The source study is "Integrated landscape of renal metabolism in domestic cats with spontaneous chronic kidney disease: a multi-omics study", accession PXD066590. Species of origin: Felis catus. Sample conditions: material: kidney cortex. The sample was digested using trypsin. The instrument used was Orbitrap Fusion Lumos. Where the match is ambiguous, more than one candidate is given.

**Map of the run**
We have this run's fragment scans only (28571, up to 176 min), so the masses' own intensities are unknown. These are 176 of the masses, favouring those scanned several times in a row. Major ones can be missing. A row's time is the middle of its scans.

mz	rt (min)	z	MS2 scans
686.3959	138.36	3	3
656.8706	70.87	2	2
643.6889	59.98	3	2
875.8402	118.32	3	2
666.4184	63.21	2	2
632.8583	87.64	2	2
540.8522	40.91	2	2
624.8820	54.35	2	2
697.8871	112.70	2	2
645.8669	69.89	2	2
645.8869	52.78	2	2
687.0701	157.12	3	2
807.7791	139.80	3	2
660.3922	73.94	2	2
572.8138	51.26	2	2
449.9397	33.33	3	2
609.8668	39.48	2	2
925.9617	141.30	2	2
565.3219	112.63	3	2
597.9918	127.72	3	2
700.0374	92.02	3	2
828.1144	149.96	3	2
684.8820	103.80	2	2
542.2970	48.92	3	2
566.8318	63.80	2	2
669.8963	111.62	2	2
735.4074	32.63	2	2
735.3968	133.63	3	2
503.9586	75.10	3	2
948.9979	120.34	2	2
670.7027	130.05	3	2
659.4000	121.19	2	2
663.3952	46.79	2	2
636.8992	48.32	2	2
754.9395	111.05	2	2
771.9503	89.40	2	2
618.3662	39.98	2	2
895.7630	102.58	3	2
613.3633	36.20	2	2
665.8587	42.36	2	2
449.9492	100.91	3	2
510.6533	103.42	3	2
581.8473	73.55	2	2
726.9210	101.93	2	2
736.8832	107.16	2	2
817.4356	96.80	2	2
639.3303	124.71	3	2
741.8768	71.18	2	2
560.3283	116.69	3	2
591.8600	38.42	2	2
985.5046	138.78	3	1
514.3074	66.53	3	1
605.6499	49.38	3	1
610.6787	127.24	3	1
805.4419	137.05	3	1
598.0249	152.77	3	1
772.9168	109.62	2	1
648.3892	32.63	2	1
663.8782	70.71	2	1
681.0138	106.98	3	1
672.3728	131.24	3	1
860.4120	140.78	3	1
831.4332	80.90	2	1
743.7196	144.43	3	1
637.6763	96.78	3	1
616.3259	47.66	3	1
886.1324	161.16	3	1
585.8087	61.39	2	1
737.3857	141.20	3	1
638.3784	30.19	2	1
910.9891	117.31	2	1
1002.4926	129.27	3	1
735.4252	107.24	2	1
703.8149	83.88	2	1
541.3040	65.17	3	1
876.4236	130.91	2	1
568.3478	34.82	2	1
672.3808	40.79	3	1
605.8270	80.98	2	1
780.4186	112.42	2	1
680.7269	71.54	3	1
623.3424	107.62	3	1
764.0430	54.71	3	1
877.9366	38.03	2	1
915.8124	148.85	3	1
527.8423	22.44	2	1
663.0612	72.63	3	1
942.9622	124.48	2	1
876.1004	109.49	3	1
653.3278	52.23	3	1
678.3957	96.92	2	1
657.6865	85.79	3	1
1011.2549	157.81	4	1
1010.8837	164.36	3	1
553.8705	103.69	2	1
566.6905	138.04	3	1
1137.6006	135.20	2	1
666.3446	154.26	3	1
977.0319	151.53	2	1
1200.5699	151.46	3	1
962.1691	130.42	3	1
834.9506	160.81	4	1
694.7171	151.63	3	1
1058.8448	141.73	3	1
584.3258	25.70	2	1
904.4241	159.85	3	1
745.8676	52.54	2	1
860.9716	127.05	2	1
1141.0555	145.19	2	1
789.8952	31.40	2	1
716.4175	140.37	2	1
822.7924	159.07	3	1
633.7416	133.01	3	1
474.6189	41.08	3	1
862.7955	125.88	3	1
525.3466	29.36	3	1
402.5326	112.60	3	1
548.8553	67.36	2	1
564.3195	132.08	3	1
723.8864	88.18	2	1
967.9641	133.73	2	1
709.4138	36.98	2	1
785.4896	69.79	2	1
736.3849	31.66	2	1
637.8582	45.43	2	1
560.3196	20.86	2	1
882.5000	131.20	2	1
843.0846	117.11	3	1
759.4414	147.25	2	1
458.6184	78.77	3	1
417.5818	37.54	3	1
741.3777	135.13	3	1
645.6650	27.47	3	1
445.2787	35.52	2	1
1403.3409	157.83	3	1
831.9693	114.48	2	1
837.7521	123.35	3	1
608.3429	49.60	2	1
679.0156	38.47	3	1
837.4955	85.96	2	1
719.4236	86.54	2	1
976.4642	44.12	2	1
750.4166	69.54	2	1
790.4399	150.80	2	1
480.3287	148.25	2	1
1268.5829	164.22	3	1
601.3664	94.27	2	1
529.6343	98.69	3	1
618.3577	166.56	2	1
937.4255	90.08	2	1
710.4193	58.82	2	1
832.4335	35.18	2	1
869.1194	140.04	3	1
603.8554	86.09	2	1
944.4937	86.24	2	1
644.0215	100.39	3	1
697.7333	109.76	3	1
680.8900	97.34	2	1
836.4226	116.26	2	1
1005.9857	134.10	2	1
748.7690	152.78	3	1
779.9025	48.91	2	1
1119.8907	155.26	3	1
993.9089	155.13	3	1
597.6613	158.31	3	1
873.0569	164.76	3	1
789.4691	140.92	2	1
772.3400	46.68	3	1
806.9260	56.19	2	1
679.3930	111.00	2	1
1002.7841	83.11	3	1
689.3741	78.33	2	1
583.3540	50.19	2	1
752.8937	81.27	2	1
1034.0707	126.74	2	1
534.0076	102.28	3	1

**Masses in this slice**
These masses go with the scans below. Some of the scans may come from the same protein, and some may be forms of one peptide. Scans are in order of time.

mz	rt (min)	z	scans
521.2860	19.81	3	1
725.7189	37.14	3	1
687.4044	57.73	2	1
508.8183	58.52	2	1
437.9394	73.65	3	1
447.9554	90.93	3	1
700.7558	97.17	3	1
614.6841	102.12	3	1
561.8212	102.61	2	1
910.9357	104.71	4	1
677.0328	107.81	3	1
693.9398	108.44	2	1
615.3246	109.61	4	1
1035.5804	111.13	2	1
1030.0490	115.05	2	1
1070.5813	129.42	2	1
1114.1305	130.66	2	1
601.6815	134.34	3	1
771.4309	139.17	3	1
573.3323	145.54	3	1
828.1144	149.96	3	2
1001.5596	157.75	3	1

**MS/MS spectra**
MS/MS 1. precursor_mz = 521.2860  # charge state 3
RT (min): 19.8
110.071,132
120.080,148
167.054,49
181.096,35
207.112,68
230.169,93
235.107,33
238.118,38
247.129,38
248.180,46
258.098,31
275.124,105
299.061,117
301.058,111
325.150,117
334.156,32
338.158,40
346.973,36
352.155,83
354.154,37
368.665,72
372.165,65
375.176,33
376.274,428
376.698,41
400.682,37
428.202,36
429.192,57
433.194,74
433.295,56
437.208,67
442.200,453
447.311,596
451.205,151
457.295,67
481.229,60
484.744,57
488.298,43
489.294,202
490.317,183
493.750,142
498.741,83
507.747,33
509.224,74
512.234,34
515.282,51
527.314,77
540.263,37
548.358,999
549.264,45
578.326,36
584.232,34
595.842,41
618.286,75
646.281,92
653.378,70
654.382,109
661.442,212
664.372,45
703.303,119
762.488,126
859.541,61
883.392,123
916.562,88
Candidates, best first:
* FSHHHGPTITAK(+229.16)	0.99
From: Protein AMBP (AMBP, E1CJT2)
Fragment assignments:
| m/z | ion |
|---|---|
| 110.071 | imm. H |
| 120.080 | imm. F |
| 207.112 | a2 |
| 230.169 | intact tag |
| 235.107 | b2 |
| 247.129 | int(HH-28) |
| 275.124 | int(HH) |
| 352.155 | b6^2 |
| 354.154 | b3-18 |
| 372.165 | b3 |
| 376.274 | y1 |
| 400.682 | b7^2 |
| 442.200 | b8-18^2 |
| 447.311 | y2 |
| 451.205 | b8^2 |
| 481.229 | a4 |
| 498.741 | b9-18^2 |
| 507.747 | b9^2 |
| 509.224 | b4 |
| 515.282 | parent-18^3 |
| 527.314 | y8^2 |
| 548.358 | y3 |
| 549.264 | b10-18^2 |
| 595.842 | y9^2 |
| 618.286 | a5 |
| 646.281 | b5 |
| 661.442 | y4 |
| 664.372 | y10^2 |
| 703.303 | b6 |
| 762.488 | y5 |
| 859.541 | y6 |
| 883.392 | b8-18 |
| 916.562 | y7 |

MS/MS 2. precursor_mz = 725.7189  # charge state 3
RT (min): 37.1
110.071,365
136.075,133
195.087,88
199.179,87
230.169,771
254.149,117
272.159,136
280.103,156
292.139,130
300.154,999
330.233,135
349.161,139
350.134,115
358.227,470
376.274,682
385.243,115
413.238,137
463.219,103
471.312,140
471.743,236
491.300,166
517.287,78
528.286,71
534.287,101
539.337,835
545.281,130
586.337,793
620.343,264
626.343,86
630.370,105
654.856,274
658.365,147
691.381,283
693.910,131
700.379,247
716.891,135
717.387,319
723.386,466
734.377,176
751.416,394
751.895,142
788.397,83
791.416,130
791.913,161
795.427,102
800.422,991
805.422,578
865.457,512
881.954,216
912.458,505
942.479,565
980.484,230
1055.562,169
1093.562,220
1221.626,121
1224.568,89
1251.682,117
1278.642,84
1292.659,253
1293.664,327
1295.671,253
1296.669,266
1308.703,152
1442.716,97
Candidates, best first:
* ADIIYPGHGPVIHNAEDK(+229.16)	0.99
From: Endoribonuclease LACTB2 (LACTB2, A0ABI7W6Y1)
Fragment assignments:
| m/z | ion |
|---|---|
| 110.071 | imm. H |
| 136.075 | imm. Y |
| 195.087 | int(GH) |
| 230.169 | intact tag |
| 254.149 | int(GPV) |
| 272.159 | a3 |
| 292.139 | int(PGH) |
| 300.154 | b3 |
| 349.161 | int(PGHG) |
| 376.274 | y1 |
| 385.243 | a4 |
| 413.238 | b4 |
| 471.743 | y6^2 |
| 491.300 | y2 |
| 528.286 | y7^2 |
| 545.281 | int(PGHGPV) |
| 620.343 | y3 |
| 626.343 | y9^2 |
| 654.856 | y10^2 |
| 691.381 | y4 |
| 723.386 | y11^2 |
| 734.377 | b14-17^2 |
| 751.895 | y12^2 |
| 788.397 | y5-17 |
| 791.416 | y13-18^2 |
| 791.913 | y13-17^2 |
| 800.422 | y13^2 |
| 805.422 | y5 |
| 881.954 | y14^2 |
| 942.479 | y6 |
| 1055.562 | y7 |
| 1251.682 | y9 |
| 1308.703 | y10 |

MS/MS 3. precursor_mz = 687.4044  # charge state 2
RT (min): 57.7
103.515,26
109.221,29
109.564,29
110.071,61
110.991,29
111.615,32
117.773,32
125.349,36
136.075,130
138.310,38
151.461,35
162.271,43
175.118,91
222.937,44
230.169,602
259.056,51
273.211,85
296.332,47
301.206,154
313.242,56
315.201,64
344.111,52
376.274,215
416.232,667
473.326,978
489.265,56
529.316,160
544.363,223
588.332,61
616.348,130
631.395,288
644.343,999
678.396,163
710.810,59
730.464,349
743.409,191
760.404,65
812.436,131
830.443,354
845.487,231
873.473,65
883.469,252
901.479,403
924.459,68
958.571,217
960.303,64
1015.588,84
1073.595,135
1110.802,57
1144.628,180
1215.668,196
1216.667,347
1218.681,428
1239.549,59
Candidates, best first:
* (+229.16)-ADIDVSAPK(+229.16)	0.99
From: PDZ domain-containing protein (AHNAK, A0ABI8ARC1)
Fragment assignments:
| m/z | ion |
|---|---|
| 230.169 | intact tag |
| 273.211 | a1 |
| 301.206 | b1 |
| 376.274 | y1 |
| 416.232 | b2 |
| 473.326 | y2 |
| 529.316 | b3 |
| 544.363 | y3 |
| 616.348 | a4 |
| 631.395 | y4 |
| 644.343 | b4 |
| 678.396 | parent-18^2 |
| 730.464 | y5 |
| 743.409 | b5 |
| 812.436 | b6-18 |
| 830.443 | b6 |
| 845.487 | y6 |
| 883.469 | b7-18 |
| 901.479 | b7 |
| 958.571 | y7 |
| 1073.595 | y8 |

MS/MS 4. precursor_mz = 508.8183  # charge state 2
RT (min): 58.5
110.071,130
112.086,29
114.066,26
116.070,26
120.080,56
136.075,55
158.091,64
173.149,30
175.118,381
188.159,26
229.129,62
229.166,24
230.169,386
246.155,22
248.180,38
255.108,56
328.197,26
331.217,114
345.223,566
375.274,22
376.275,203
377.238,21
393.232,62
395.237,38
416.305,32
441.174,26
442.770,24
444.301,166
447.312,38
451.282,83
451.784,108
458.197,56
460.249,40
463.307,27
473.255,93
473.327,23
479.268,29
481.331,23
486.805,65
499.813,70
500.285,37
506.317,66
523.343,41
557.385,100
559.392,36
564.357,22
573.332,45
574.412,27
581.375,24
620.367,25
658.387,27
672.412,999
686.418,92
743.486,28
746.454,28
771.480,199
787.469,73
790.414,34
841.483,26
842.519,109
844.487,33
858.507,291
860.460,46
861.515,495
Candidates, best first:
* (+229.16)-TLIDVAR	0.99
From: Chaperonin containing TCP1 subunit 6A (CCT6A, A0ABI7XM07)
Fragment assignments:
| m/z | ion |
|---|---|
| 112.086 | imm. R-17 |
| 158.091 | y1-17 |
| 175.118 | y1 |
| 229.129 | y2-17 |
| 230.169 | intact tag |
| 246.155 | y2 |
| 328.197 | y3-17 |
| 331.217 | b1 |
| 345.223 | y3 |
| 416.305 | a2 |
| 444.301 | b2 |
| 460.249 | y4 |
| 499.813 | parent-18^2 |
| 557.385 | b3 |
| 573.332 | y5 |
| 672.412 | b4 |
| 686.418 | y6 |
| 743.486 | a5 |
| 771.480 | b5 |
| 842.519 | b6 |

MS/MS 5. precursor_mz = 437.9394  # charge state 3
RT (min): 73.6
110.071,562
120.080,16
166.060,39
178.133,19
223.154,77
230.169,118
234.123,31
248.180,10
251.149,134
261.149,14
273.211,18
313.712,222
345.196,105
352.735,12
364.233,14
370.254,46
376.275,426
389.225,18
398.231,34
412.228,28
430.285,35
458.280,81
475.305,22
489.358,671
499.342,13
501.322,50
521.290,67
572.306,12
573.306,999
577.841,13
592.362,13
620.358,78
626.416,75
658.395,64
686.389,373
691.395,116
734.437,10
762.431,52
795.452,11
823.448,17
Candidates, best first:
* (+229.16)-DIDLHLK(+229.16)	0.99
From: PDZ domain-containing protein (AHNAK, A0ABI8ARC1)
Fragment assignments:
| m/z | ion |
|---|---|
| 110.071 | imm. H |
| 223.154 | int(LH-28) |
| 230.169 | intact tag |
| 251.149 | int(LH) |
| 313.712 | y3^2 |
| 345.196 | b1 |
| 364.233 | int(LHL) |
| 370.254 | y4^2 |
| 376.275 | y1 |
| 412.228 | b5^2 |
| 430.285 | a2 |
| 458.280 | b2 |
| 475.305 | y6-18^2 |
| 489.358 | y2 |
| 573.306 | b3 |
| 626.416 | y3 |
| 658.395 | a4 |
| 686.389 | b4 |
| 795.452 | a5 |
| 823.448 | b5 |

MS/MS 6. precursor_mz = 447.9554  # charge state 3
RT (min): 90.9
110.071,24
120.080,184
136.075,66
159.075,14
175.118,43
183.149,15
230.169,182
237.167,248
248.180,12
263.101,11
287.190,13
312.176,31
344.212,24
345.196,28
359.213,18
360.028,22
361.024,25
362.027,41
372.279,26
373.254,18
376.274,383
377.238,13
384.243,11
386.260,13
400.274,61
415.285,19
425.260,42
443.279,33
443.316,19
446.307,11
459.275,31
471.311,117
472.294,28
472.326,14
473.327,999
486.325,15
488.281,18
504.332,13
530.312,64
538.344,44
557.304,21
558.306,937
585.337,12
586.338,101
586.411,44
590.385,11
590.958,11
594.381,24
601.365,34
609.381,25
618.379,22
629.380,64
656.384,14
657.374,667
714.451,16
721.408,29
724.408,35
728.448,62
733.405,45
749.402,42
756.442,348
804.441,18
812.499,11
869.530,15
Candidates, best first:
* (+229.16)-GGVDVVLPK(+229.16)	0.99
From: PDZ domain-containing protein (AHNAK, A0ABI8ARC1)
Fragment assignments:
| m/z | ion |
|---|---|
| 230.169 | intact tag |
| 237.167 | y2^2 |
| 287.190 | b1 |
| 344.212 | b2 |
| 376.274 | y1 |
| 415.285 | a3 |
| 443.279 | b3 |
| 473.327 | y2 |
| 530.312 | a4 |
| 558.306 | b4 |
| 586.411 | y3 |
| 629.380 | a5 |
| 657.374 | b5 |
| 728.448 | a6 |
| 756.442 | b6 |
| 869.530 | b7 |

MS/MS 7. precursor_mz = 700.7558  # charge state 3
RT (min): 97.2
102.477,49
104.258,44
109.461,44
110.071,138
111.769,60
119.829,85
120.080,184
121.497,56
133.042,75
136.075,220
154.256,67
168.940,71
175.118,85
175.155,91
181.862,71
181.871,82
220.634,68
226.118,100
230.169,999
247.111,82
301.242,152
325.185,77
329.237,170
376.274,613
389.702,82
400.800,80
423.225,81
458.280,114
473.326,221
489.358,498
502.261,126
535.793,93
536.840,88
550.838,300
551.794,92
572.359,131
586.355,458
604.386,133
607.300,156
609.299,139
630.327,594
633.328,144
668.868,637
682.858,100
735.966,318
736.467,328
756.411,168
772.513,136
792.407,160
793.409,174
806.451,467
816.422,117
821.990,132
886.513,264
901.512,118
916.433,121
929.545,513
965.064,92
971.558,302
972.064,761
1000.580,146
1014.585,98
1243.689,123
Candidates, best first:
* (+229.16)-VEGDLK(+229.16)APEVDIK(+229.16)	0.99
From: PDZ domain-containing protein (AHNAK, A0ABI8ARC1)
Fragment assignments:
| m/z | ion |
|---|---|
| 230.169 | intact tag |
| 301.242 | a1 |
| 329.237 | b1 |
| 376.274 | y1 |
| 458.280 | b2 |
| 489.358 | y2 |
| 550.838 | b6^2 |
| 586.355 | b7^2 |
| 604.386 | y3 |
| 630.327 | b4 |
| 735.966 | y9^2 |
| 736.467 | y9^2 isotope |
| 806.451 | b11^2 |
| 821.990 | y11^2 |
| 886.513 | y12^2 |
| 929.545 | y6 |
| 1000.580 | y7 |

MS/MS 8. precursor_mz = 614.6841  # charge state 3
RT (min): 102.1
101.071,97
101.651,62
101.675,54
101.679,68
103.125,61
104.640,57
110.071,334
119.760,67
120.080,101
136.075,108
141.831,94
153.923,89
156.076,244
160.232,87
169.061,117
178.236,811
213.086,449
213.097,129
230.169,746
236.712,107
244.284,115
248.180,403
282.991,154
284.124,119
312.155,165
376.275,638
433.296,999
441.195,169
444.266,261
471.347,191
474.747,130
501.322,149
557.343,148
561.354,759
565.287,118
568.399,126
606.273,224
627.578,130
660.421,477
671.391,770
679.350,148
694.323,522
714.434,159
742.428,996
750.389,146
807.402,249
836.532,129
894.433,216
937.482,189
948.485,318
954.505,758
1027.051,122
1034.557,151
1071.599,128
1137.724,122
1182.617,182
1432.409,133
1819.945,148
Candidates, best first:
* (+229.16)-VDINAPDVEVQGK(+229.16)	0.99
From: PDZ domain-containing protein (AHNAK, A0ABI8ARC1)
Fragment assignments:
| m/z | ion |
|---|---|
| 101.071 | imm. Q |
| 213.086 | int(PD) |
| 230.169 | intact tag |
| 284.124 | int(APD) |
| 312.155 | int(PDV) |
| 376.275 | y1 |
| 433.296 | y2 |
| 441.195 | int(PDVE) |
| 444.266 | b2 |
| 557.343 | b3 |
| 561.354 | y3 |
| 660.421 | y4 |
| 671.391 | b4 |
| 714.434 | a5 |
| 742.428 | b5 |
| 937.482 | b7-17 |
| 954.505 | b7 |
| 1182.617 | b9 |

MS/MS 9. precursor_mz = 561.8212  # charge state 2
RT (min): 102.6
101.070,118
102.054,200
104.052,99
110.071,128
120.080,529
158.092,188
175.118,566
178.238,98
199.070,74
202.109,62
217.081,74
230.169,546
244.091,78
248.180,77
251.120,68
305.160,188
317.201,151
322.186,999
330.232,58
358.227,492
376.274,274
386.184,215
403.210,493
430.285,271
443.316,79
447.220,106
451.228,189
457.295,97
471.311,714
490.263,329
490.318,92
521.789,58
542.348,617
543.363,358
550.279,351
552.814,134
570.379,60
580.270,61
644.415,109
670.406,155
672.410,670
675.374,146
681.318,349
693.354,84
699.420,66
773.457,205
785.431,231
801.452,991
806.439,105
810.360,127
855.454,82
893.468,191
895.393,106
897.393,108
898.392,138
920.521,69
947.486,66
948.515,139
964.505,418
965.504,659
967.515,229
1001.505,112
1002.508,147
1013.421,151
Candidates, best first:
* (+229.16)-SLLEEFR	0.99
From: Protein AMBP (AMBP, E1CJT2)
Fragment assignments:
| m/z | ion |
|---|---|
| 102.054 | imm. E |
| 120.080 | imm. F |
| 158.092 | y1-17 |
| 175.118 | y1 |
| 230.169 | intact tag |
| 305.160 | y2-17 |
| 317.201 | b1 |
| 322.186 | y2 |
| 430.285 | b2 |
| 451.228 | y3 |
| 543.363 | b3 |
| 552.814 | parent-18^2 |
| 580.270 | y4 |
| 644.415 | a4 |
| 672.410 | b4 |
| 693.354 | y5 |
| 773.457 | a5 |
| 801.452 | b5 |
| 806.439 | y6 |
| 920.521 | a6 |
| 948.515 | b6 |

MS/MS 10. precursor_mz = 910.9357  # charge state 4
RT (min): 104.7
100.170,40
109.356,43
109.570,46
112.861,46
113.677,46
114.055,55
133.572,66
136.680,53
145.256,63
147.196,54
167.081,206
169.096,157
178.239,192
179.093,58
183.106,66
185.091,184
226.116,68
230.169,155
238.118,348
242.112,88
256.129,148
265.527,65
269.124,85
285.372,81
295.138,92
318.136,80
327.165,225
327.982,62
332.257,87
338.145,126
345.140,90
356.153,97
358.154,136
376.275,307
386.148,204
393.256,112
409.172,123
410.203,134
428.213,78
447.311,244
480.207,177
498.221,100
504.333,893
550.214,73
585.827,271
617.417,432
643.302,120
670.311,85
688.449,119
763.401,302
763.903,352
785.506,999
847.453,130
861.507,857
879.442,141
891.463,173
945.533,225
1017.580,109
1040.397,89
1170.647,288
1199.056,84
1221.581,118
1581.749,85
Candidates, best first:
* (+42.01)-AEPSAATQSPSVSSSSSGAEPSAPGGGSPGAC(+57.02)PALGAK(+229.16)	0.90
From: Reticulon (RTN3, A0ABI8AGP9)
Fragment assignments:
| m/z | ion |
|---|---|
| 114.055 | b1 |
| 167.081 | int(PS-18) |
| 169.096 | int(AP) |
| 185.091 | int(PS) |
| 226.116 | int(APG) |
| 230.169 | intact tag |
| 238.118 | int(PSA-18) |
| 242.112 | int(GSP) |
| 256.129 | int(PSA) |
| 269.124 | int(PGGG) |
| 327.165 | int(PSAA) |
| 345.140 | int(SGAE) |
| 356.153 | int(PGGGS) |
| 376.275 | y1 |
| 386.148 | int(PGAC(+57.02)) |
| 393.256 | y6^2 |
| 409.172 | b4-18 |
| 410.203 | int(PSAPG) |
| 428.213 | int(PSAAT) |
| 447.311 | y2 |
| 480.207 | b5-18 |
| 498.221 | b5 |
| 504.333 | y3 |
| 585.827 | y10^2 |
| 617.417 | y4 |
| 688.449 | y5 |
| 763.401 | y15^2 |
| 763.903 | y15^2 isotope |
| 785.506 | y6 |
| 945.533 | y7 |
| 1170.647 | y10 |

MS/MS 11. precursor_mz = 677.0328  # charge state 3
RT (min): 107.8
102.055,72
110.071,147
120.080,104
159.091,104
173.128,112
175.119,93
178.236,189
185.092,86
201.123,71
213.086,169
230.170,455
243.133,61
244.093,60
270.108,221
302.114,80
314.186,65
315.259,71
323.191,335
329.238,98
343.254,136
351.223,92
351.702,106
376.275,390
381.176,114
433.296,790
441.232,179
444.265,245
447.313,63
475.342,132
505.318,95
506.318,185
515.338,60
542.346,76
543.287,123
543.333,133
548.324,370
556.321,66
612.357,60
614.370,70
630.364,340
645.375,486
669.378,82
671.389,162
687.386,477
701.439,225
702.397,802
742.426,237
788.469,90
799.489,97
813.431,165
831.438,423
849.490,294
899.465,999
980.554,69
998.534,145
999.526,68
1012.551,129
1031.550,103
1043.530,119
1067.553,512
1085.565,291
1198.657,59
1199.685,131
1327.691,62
Candidates, best first:
* (+229.16)-VDVSGPDVSIEGPDGK(+229.16)	0.99
From: PDZ domain-containing protein (AHNAK, A0ABI8ARC1)
Fragment assignments:
| m/z | ion |
|---|---|
| 102.055 | imm. E |
| 173.128 | int(SI-28) |
| 185.092 | int(PD-28) |
| 201.123 | int(SI) |
| 213.086 | int(PD) |
| 230.170 | intact tag |
| 243.133 | int(IE) |
| 270.108 | int(GPD) |
| 314.186 | y4-18^2 |
| 323.191 | y4^2 |
| 329.238 | b1 |
| 351.702 | y5^2 |
| 376.275 | y1 |
| 433.296 | y2 |
| 444.265 | b2 |
| 515.338 | a3 |
| 543.333 | b3 |
| 548.324 | y3 |
| 612.357 | b4-18 |
| 630.364 | b4 |
| 645.375 | y4 |
| 669.378 | b5-18 |
| 687.386 | b5 |
| 702.397 | y5 |
| 813.431 | y6-18 |
| 831.438 | y6 |
| 899.465 | b7 |
| 998.534 | b8 |
| 1031.550 | y8 |
| 1067.553 | b9-18 |
| 1085.565 | b9 |
| 1198.657 | b10 |
| 1327.691 | b11 |
Likely also present: (+229.16)-AIQEAWDQASPEVK(+229.16) (3+), giving y2 475.342, b3 542.346, b4 671.389, y4 701.439, b5 742.426, y5 788.469, b7 1043.530

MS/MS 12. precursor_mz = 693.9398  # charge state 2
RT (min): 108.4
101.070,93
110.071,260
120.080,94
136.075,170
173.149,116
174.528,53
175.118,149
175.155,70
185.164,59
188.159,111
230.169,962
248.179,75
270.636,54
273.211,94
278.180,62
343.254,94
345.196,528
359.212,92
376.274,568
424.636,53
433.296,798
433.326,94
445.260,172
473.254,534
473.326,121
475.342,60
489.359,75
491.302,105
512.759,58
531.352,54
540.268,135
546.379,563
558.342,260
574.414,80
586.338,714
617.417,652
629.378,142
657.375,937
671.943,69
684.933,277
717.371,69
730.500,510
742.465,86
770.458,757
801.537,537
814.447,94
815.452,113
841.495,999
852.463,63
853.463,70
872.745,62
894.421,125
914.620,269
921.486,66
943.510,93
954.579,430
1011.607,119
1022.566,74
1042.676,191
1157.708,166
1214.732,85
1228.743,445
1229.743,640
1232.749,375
Candidates, best first:
* (+229.16)-DQLALAIGK(+229.16)	0.99
From: Elongation factor Ts, mitochondrial (TSFM, A0ABI7X906)
Fragment assignments:
| m/z | ion |
|---|---|
| 101.070 | imm. Q |
| 230.169 | intact tag |
| 345.196 | b1 |
| 376.274 | y1 |
| 433.296 | y2 |
| 445.260 | a2 |
| 473.254 | b2 |
| 546.379 | y3 |
| 558.342 | a3 |
| 586.338 | b3 |
| 617.417 | y4 |
| 629.378 | a4 |
| 657.375 | b4 |
| 684.933 | parent-18^2 |
| 730.500 | y5 |
| 742.465 | a5 |
| 770.458 | b5 |
| 801.537 | y6 |
| 841.495 | b6 |
| 914.620 | y7 |
| 954.579 | b7 |
| 1011.607 | b8 |
| 1042.676 | y8 |

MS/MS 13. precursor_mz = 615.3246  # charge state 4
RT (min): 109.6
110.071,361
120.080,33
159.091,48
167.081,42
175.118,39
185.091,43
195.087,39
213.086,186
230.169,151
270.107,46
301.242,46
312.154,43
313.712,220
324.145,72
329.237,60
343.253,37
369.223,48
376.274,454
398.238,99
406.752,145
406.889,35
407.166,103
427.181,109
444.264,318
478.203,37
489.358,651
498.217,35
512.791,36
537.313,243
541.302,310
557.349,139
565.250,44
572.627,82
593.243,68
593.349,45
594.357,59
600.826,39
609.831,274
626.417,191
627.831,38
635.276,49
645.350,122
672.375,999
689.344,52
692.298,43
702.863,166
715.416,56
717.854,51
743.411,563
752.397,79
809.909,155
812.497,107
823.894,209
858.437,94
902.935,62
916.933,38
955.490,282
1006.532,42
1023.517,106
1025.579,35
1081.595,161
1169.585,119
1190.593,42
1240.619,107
Candidates, best first:
* (+229.16)-VDIDAPDVDAHGPDWHLK(+229.16)	0.99
From: PDZ domain-containing protein (AHNAK, A0ABI8ARC1)
Fragment assignments:
| m/z | ion |
|---|---|
| 110.071 | imm. H |
| 159.091 | imm. W |
| 185.091 | int(PD-28) |
| 195.087 | int(HG) |
| 213.086 | int(PD) |
| 230.169 | intact tag |
| 270.107 | int(GPD) |
| 301.242 | a1 |
| 312.154 | int(PDV) |
| 313.712 | y3^2 |
| 324.145 | int(WH) |
| 329.237 | b1 |
| 376.274 | y1 |
| 398.238 | y4-17^2 |
| 406.752 | y4^2 |
| 406.889 | y8^3 |
| 407.166 | int(HGPD) |
| 427.181 | int(PDVD) |
| 444.264 | b2 |
| 489.358 | y2 |
| 498.217 | int(PDVDA) |
| 512.791 | y6^2 |
| 541.302 | y7^2 |
| 557.349 | b3 |
| 572.627 | y13^3 |
| 600.826 | y8-18^2 |
| 609.831 | y8^2 |
| 626.417 | y3 |
| 635.276 | int(PDVDAH) |
| 645.350 | y9^2 |
| 672.375 | b4 |
| 689.344 | b11^2 |
| 702.863 | y10^2 |
| 715.416 | a5 |
| 717.854 | b12^2 |
| 743.411 | b5 |
| 752.397 | y11^2 |
| 809.909 | y12^2 |
| 812.497 | y4 |
| 823.894 | b14^2 |
| 858.437 | y13^2 |
| 916.933 | b15^2 |
| 955.490 | b7 |
| 1081.595 | y7 |
| 1169.585 | b9 |
| 1240.619 | b10 |

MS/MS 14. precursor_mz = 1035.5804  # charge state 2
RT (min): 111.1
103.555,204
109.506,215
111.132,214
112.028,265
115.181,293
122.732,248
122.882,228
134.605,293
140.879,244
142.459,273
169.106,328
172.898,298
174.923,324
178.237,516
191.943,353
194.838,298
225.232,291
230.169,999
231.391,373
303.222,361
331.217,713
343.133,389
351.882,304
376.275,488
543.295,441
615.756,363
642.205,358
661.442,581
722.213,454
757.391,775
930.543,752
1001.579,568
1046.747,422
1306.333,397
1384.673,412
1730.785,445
Candidates, best first:
* (+229.16)-TPDVDVNVAGPDATLK(+229.16)	0.90
From: PDZ domain-containing protein (AHNAK, A0ABI8ARC1)
Fragment assignments:
| m/z | ion |
|---|---|
| 230.169 | intact tag |
| 303.222 | a1 |
| 331.217 | b1 |
| 376.275 | y1 |
| 543.295 | b3 |
| 661.442 | y4 |
| 757.391 | b5 |
| 930.543 | y7 |
| 1001.579 | y8 |

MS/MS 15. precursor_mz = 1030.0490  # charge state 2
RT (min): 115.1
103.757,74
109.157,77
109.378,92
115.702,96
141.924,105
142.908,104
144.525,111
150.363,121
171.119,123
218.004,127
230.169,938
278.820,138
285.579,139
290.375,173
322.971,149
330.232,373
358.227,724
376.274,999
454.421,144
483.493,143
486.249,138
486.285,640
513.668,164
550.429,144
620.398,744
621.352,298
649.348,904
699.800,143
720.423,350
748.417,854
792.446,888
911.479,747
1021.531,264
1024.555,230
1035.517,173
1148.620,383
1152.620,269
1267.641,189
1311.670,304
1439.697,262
Candidates, best first:
* (+229.16)-QQYVYLQDGDMIK(+229.16)	0.99
From: Endoribonuclease LACTB2 (LACTB2, A0ABI7W6Y1)
Fragment assignments:
| m/z | ion |
|---|---|
| 230.169 | intact tag |
| 330.232 | a1 |
| 358.227 | b1 |
| 376.274 | y1 |
| 486.285 | b2 |
| 620.398 | y3 |
| 621.352 | a3 |
| 649.348 | b3 |
| 720.423 | a4 |
| 748.417 | b4 |
| 792.446 | y5 |
| 911.479 | b5 |
| 1021.531 | parent-17^2 |
| 1024.555 | b6 |
| 1148.620 | y8 |
| 1152.620 | b7 |
| 1267.641 | b8 |
| 1311.670 | y9 |
| 1439.697 | b10 |

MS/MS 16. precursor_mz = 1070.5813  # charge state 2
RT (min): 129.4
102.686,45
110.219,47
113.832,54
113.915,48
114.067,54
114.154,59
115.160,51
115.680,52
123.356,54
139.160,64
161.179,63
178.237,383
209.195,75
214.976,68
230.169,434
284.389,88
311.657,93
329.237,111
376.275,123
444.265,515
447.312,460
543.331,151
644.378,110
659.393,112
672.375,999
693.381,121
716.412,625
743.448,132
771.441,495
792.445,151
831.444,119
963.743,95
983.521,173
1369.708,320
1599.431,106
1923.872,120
Candidates, best first:
* (+229.16)-VDVEVPDVNIDGPDAK(+229.16)	0.99
From: PDZ domain-containing protein (AHNAK, A0ABI8ARC1)
Fragment assignments:
| m/z | ion |
|---|---|
| 230.169 | intact tag |
| 329.237 | b1 |
| 376.275 | y1 |
| 444.265 | b2 |
| 447.312 | y2 |
| 543.331 | b3 |
| 644.378 | a4 |
| 659.393 | y4 |
| 672.375 | b4 |
| 716.412 | y5 |
| 743.448 | a5 |
| 771.441 | b5 |
| 831.444 | y6 |
| 983.521 | b7 |
| 1369.708 | y11 |

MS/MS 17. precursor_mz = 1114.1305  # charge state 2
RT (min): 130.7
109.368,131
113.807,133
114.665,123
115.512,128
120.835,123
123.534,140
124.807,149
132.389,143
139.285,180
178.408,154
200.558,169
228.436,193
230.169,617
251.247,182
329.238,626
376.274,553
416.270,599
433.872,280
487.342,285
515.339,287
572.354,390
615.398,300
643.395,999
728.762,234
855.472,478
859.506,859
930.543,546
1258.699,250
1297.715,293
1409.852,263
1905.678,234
Candidates, best first:
* (+229.16)-VSVGAPDLSLEAPESGIK(+229.16)	0.99
From: PDZ domain-containing protein (AHNAK, A0ABI8ARC1)
Fragment assignments:
| m/z | ion |
|---|---|
| 230.169 | intact tag |
| 329.238 | b1 |
| 376.274 | y1 |
| 416.270 | b2 |
| 487.342 | a3 |
| 515.339 | b3 |
| 572.354 | b4 |
| 615.398 | y4-18 |
| 643.395 | b5 |
| 855.472 | b7 |
| 859.506 | y6 |
| 930.543 | y7 |
| 1297.715 | b11 |

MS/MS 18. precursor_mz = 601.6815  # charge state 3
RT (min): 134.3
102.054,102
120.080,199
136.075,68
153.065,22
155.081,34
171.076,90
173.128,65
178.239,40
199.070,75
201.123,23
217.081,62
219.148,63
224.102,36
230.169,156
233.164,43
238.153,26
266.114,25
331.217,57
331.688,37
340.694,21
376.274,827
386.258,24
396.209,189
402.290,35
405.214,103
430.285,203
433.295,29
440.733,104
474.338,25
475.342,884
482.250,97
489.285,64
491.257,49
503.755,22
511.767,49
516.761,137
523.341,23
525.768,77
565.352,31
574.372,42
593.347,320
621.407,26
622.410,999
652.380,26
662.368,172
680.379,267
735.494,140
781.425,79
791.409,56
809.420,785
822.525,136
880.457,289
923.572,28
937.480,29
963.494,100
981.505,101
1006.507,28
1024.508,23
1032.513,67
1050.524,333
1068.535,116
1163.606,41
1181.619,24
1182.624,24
Candidates, best first:
* (+229.16)-TVYSEATSLFVK(+229.16)	0.99
From: Acyl-coenzyme A thioesterase THEM4 (THEM4, A0ABI7ZEE3)
Fragment assignments:
| m/z | ion |
|---|---|
| 102.054 | imm. E |
| 120.080 | imm. F |
| 136.075 | imm. Y |
| 173.128 | int(SL-28) |
| 199.070 | int(SE-18) |
| 201.123 | int(SL) |
| 217.081 | int(SE) |
| 230.169 | intact tag |
| 331.217 | b1 |
| 376.274 | y1 |
| 402.290 | a2 |
| 430.285 | b2 |
| 475.342 | y2 |
| 565.352 | a3 |
| 593.347 | b3 |
| 622.410 | y3 |
| 652.380 | a4 |
| 662.368 | b4-18 |
| 680.379 | b4 |
| 735.494 | y4 |
| 781.425 | a5 |
| 791.409 | b5-18 |
| 809.420 | b5 |
| 822.525 | y5 |
| 880.457 | b6 |
| 923.572 | y6 |
| 963.494 | b7-18 |
| 981.505 | b7 |
| 1050.524 | b8-18 |
| 1068.535 | b8 |
| 1163.606 | b9-18 |
| 1181.619 | b9 |
| 1182.624 | b9 isotope |

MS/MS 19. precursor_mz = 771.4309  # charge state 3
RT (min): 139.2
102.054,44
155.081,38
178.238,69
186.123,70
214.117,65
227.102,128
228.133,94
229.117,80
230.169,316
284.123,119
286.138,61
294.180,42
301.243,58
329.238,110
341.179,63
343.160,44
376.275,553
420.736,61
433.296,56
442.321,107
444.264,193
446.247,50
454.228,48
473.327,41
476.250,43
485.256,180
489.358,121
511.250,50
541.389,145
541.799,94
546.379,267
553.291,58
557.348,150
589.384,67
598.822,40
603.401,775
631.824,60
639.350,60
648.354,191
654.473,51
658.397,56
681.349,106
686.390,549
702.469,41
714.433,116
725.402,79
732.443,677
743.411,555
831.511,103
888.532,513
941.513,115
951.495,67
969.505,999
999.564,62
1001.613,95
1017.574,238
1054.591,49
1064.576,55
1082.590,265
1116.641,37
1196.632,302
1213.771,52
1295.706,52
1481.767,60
Candidates, best first:
* (+229.16)-VDIEGPEINVEGVEGGLK(+229.16)	0.99
From: PDZ domain-containing protein (AHNAK, A0ABI8ARC1)
Fragment assignments:
| m/z | ion |
|---|---|
| 102.054 | imm. E |
| 155.081 | int(GP) |
| 186.123 | int(NV-28) |
| 214.117 | int(NV) |
| 227.102 | int(PE) |
| 228.133 | int(IN) |
| 229.117 | int(DI) |
| 230.169 | intact tag |
| 284.123 | int(EGP) |
| 286.138 | int(VEG) |
| 301.243 | a1 |
| 329.238 | b1 |
| 343.160 | int(NVE) |
| 376.275 | y1 |
| 444.264 | b2 |
| 454.228 | int(PEIN) |
| 489.358 | y2 |
| 546.379 | y3 |
| 557.348 | b3 |
| 603.401 | y4 |
| 658.397 | a4 |
| 686.390 | b4 |
| 714.433 | y5-18 |
| 725.402 | b5-18 |
| 732.443 | y5 |
| 743.411 | b5 |
| 831.511 | y6 |
| 888.532 | y7 |
| 941.513 | a7 |
| 951.495 | b7-18 |
| 969.505 | b7 |
| 999.564 | y8-18 |
| 1017.574 | y8 |
| 1054.591 | a8 |
| 1064.576 | b8-18 |
| 1082.590 | b8 |
| 1116.641 | y9 |
| 1196.632 | b9 |
| 1295.706 | b10 |
| 1481.767 | b12 |

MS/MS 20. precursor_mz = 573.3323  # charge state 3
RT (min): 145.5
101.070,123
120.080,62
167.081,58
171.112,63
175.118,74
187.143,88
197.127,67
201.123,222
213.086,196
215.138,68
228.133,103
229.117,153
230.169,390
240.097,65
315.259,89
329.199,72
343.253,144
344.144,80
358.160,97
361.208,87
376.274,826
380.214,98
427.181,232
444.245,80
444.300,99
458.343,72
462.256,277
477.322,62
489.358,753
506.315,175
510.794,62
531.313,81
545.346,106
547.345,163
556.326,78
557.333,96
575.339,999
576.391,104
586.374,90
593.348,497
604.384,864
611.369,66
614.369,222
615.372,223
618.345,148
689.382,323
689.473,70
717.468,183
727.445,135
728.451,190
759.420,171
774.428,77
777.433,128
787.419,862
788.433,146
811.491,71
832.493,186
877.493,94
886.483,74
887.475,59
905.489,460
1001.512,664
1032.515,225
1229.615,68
Candidates, best first:
* (+229.16)-MTLPDVDLDLK(+229.16)	0.99
From: PDZ domain-containing protein (AHNAK, A0ABI8ARC1)
Fragment assignments:
| m/z | ion |
|---|---|
| 187.143 | int(TL-28) |
| 197.127 | int(TL-18) |
| 201.123 | int(DL-28) |
| 213.086 | int(PD) |
| 215.138 | int(TL) |
| 229.117 | int(DL) |
| 230.169 | intact tag |
| 344.144 | int(DLD) |
| 361.208 | b1 |
| 376.274 | y1 |
| 427.181 | int(PDVD) |
| 444.245 | b2-18 |
| 462.256 | b2 |
| 489.358 | y2 |
| 547.345 | a3 |
| 557.333 | b3-18 |
| 575.339 | b3 |
| 586.374 | y3-18 |
| 604.384 | y3 |
| 717.468 | y4 |
| 759.420 | a5 |
| 787.419 | b5 |
| 832.493 | y5 |
| 886.483 | b6 |
| 1001.512 | b7 |
| 1229.615 | b9 |

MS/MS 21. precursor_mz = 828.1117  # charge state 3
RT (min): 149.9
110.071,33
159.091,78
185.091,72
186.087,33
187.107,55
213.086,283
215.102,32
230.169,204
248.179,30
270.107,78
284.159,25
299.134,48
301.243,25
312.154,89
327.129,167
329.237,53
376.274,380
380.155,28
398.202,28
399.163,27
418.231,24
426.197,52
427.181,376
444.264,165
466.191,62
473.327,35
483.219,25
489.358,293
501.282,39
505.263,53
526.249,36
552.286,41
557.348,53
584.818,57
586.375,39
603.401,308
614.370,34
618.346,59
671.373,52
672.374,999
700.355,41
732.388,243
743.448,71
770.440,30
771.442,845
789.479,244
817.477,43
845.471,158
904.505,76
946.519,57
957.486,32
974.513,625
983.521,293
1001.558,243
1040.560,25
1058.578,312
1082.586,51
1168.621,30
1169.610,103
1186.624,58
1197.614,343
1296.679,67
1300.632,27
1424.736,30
Candidates, best first:
* (+229.16)-VDIDVPDVDVQGPDWNLK(+229.16)	0.99
From: PDZ domain-containing protein (AHNAK, A0ABI8ARC1)
Fragment assignments:
| m/z | ion |
|---|---|
| 159.091 | imm. W |
| 185.091 | int(PD-28) |
| 186.087 | int(QG) |
| 187.107 | int(DV-28) |
| 213.086 | int(PD) |
| 215.102 | int(DV) |
| 230.169 | intact tag |
| 270.107 | int(GPD) |
| 301.243 | a1 |
| 312.154 | int(DVP) |
| 329.237 | b1 |
| 376.274 | y1 |
| 399.163 | int(PDW) |
| 427.181 | int(DVPD) |
| 444.264 | b2 |
| 489.358 | y2 |
| 501.282 | y6^2 |
| 526.249 | int(PDVDV) |
| 557.348 | b3 |
| 584.818 | y8-18^2 |
| 586.375 | y3-17 |
| 603.401 | y3 |
| 672.374 | b4 |
| 743.448 | a5 |
| 771.442 | b5 |
| 789.479 | y4 |
| 904.505 | y5 |
| 983.521 | b7 |
| 1001.558 | y6 |
| 1040.560 | y7-18 |
| 1058.578 | y7 |
| 1082.586 | b8 |
| 1168.621 | y8-18 |
| 1169.610 | y8-17 |
| 1197.614 | b9 |
| 1296.679 | b10 |
| 1424.736 | b11 |

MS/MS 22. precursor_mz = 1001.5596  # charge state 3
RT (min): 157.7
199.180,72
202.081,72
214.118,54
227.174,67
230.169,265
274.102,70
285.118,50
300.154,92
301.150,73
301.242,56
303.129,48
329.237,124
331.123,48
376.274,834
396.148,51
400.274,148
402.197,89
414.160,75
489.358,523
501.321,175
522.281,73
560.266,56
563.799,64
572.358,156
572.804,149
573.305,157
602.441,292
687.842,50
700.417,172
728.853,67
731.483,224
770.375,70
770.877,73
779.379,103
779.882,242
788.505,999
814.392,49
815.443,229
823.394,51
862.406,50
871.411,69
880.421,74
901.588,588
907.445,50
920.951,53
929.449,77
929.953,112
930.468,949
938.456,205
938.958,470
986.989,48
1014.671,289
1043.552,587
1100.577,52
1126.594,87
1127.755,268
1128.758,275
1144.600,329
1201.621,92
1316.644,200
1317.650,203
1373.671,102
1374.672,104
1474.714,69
Candidates, best first:
* (+229.16)-VATAQDDITGDGTTSNVLIIGELLK(+229.16)	0.99
From: Chaperonin containing TCP1 subunit 6A (CCT6A, A0ABI7XM07)
Fragment assignments:
| m/z | ion |
|---|---|
| 199.180 | int(LI-28) |
| 202.081 | int(SN) |
| 214.118 | int(NV) |
| 227.174 | int(LI) |
| 230.169 | intact tag |
| 274.102 | int(TGD) |
| 285.118 | int(TSN-18) |
| 300.154 | int(IGE) |
| 301.150 | int(TAQ) |
| 301.242 | a1 |
| 303.129 | int(TSN) |
| 329.237 | b1 |
| 331.123 | int(TGDG) |
| 376.274 | y1 |
| 400.274 | b2 |
| 402.197 | int(TSNV) |
| 489.358 | y2 |
| 501.321 | b3 |
| 572.358 | b4 |
| 602.441 | y3 |
| 700.417 | b5 |
| 731.483 | y4 |
| 788.505 | y5 |
| 815.443 | b6 |
| 901.588 | y6 |
| 930.468 | b7 |
| 1014.671 | y7 |
| 1043.552 | b8 |
| 1126.594 | b9-18 |
| 1127.755 | y8 |
| 1128.758 | y8 isotope |
| 1144.600 | b9 |
| 1201.621 | b10 |
| 1316.644 | b11 |
| 1317.650 | b11 isotope |
| 1373.671 | b12 |
| 1374.672 | b12 isotope |
| 1474.714 | b13 |

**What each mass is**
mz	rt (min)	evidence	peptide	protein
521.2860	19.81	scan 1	FSHHHGPTITAK(+229.16)	AMBP
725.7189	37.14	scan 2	ADIIYPGHGPVIHNAEDK(+229.16)	LACTB2
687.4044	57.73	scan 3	(+229.16)-ADIDVSAPK(+229.16)	AHNAK
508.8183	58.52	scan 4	(+229.16)-TLIDVAR	CCT6A
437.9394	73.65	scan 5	(+229.16)-DIDLHLK(+229.16)	AHNAK
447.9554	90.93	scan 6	(+229.16)-GGVDVVLPK(+229.16)	AHNAK
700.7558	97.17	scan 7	(+229.16)-VEGDLK(+229.16)APEVDIK(+229.16)	AHNAK
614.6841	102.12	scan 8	(+229.16)-VDINAPDVEVQGK(+229.16)	AHNAK
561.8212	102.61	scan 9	(+229.16)-SLLEEFR	AMBP
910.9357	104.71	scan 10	(+42.01)-AEPSAATQSPSVSSSSSGAEPSAPGGGSPGAC(+57.02)PALGAK(+229.16)	RTN3
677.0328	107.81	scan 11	(+229.16)-VDVSGPDVSIEGPDGK(+229.16)	AHNAK
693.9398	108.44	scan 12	(+229.16)-DQLALAIGK(+229.16)	TSFM
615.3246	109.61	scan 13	(+229.16)-VDIDAPDVDAHGPDWHLK(+229.16)	AHNAK
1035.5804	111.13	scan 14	(+229.16)-TPDVDVNVAGPDATLK(+229.16)	AHNAK
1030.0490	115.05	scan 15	(+229.16)-QQYVYLQDGDMIK(+229.16)	LACTB2
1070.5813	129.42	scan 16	(+229.16)-VDVEVPDVNIDGPDAK(+229.16)	AHNAK
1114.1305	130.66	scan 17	(+229.16)-VSVGAPDLSLEAPESGIK(+229.16)	AHNAK
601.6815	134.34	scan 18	(+229.16)-TVYSEATSLFVK(+229.16)	THEM4
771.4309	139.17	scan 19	(+229.16)-VDIEGPEINVEGVEGGLK(+229.16)	AHNAK
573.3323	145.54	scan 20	(+229.16)-MTLPDVDLDLK(+229.16)	AHNAK
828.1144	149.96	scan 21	(+229.16)-VDIDVPDVDVQGPDWNLK(+229.16)	AHNAK
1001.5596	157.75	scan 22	(+229.16)-VATAQDDITGDGTTSNVLIIGELLK(+229.16)	CCT6A

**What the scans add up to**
- Scans 1 and 9: 2 peptides of Protein AMBP (AMBP, E1CJT2). These scans cover residues 138-149 and 160-166 of its 352 residues.
- Scans 2 and 15: 2 peptides of Endoribonuclease LACTB2 (LACTB2, A0ABI7W6Y1). These scans cover residues 119-131 and 192-209 of its 288 residues.
- Scans 3, 5, 6, 7, 8, 11, 13, 14, 16, 17, 19, 20 and 21: 13 peptides of PDZ domain-containing protein (AHNAK, A0ABI8ARC1). These scans cover residues 588-596, 783-798, 857-874, 1065-1075, 1234-1251, 1416-1431, 2449-2455, 2524-2532, 2847-2859, 3372-3384, 3497-3514, 4917-4932 and 5245-5262 of its 5751 residues.
- Scans 4 and 22: 2 peptides of Chaperonin containing TCP1 subunit 6A (CCT6A, A0ABI7XM07). These scans cover residues 80-104 and 147-153 of its 531 residues.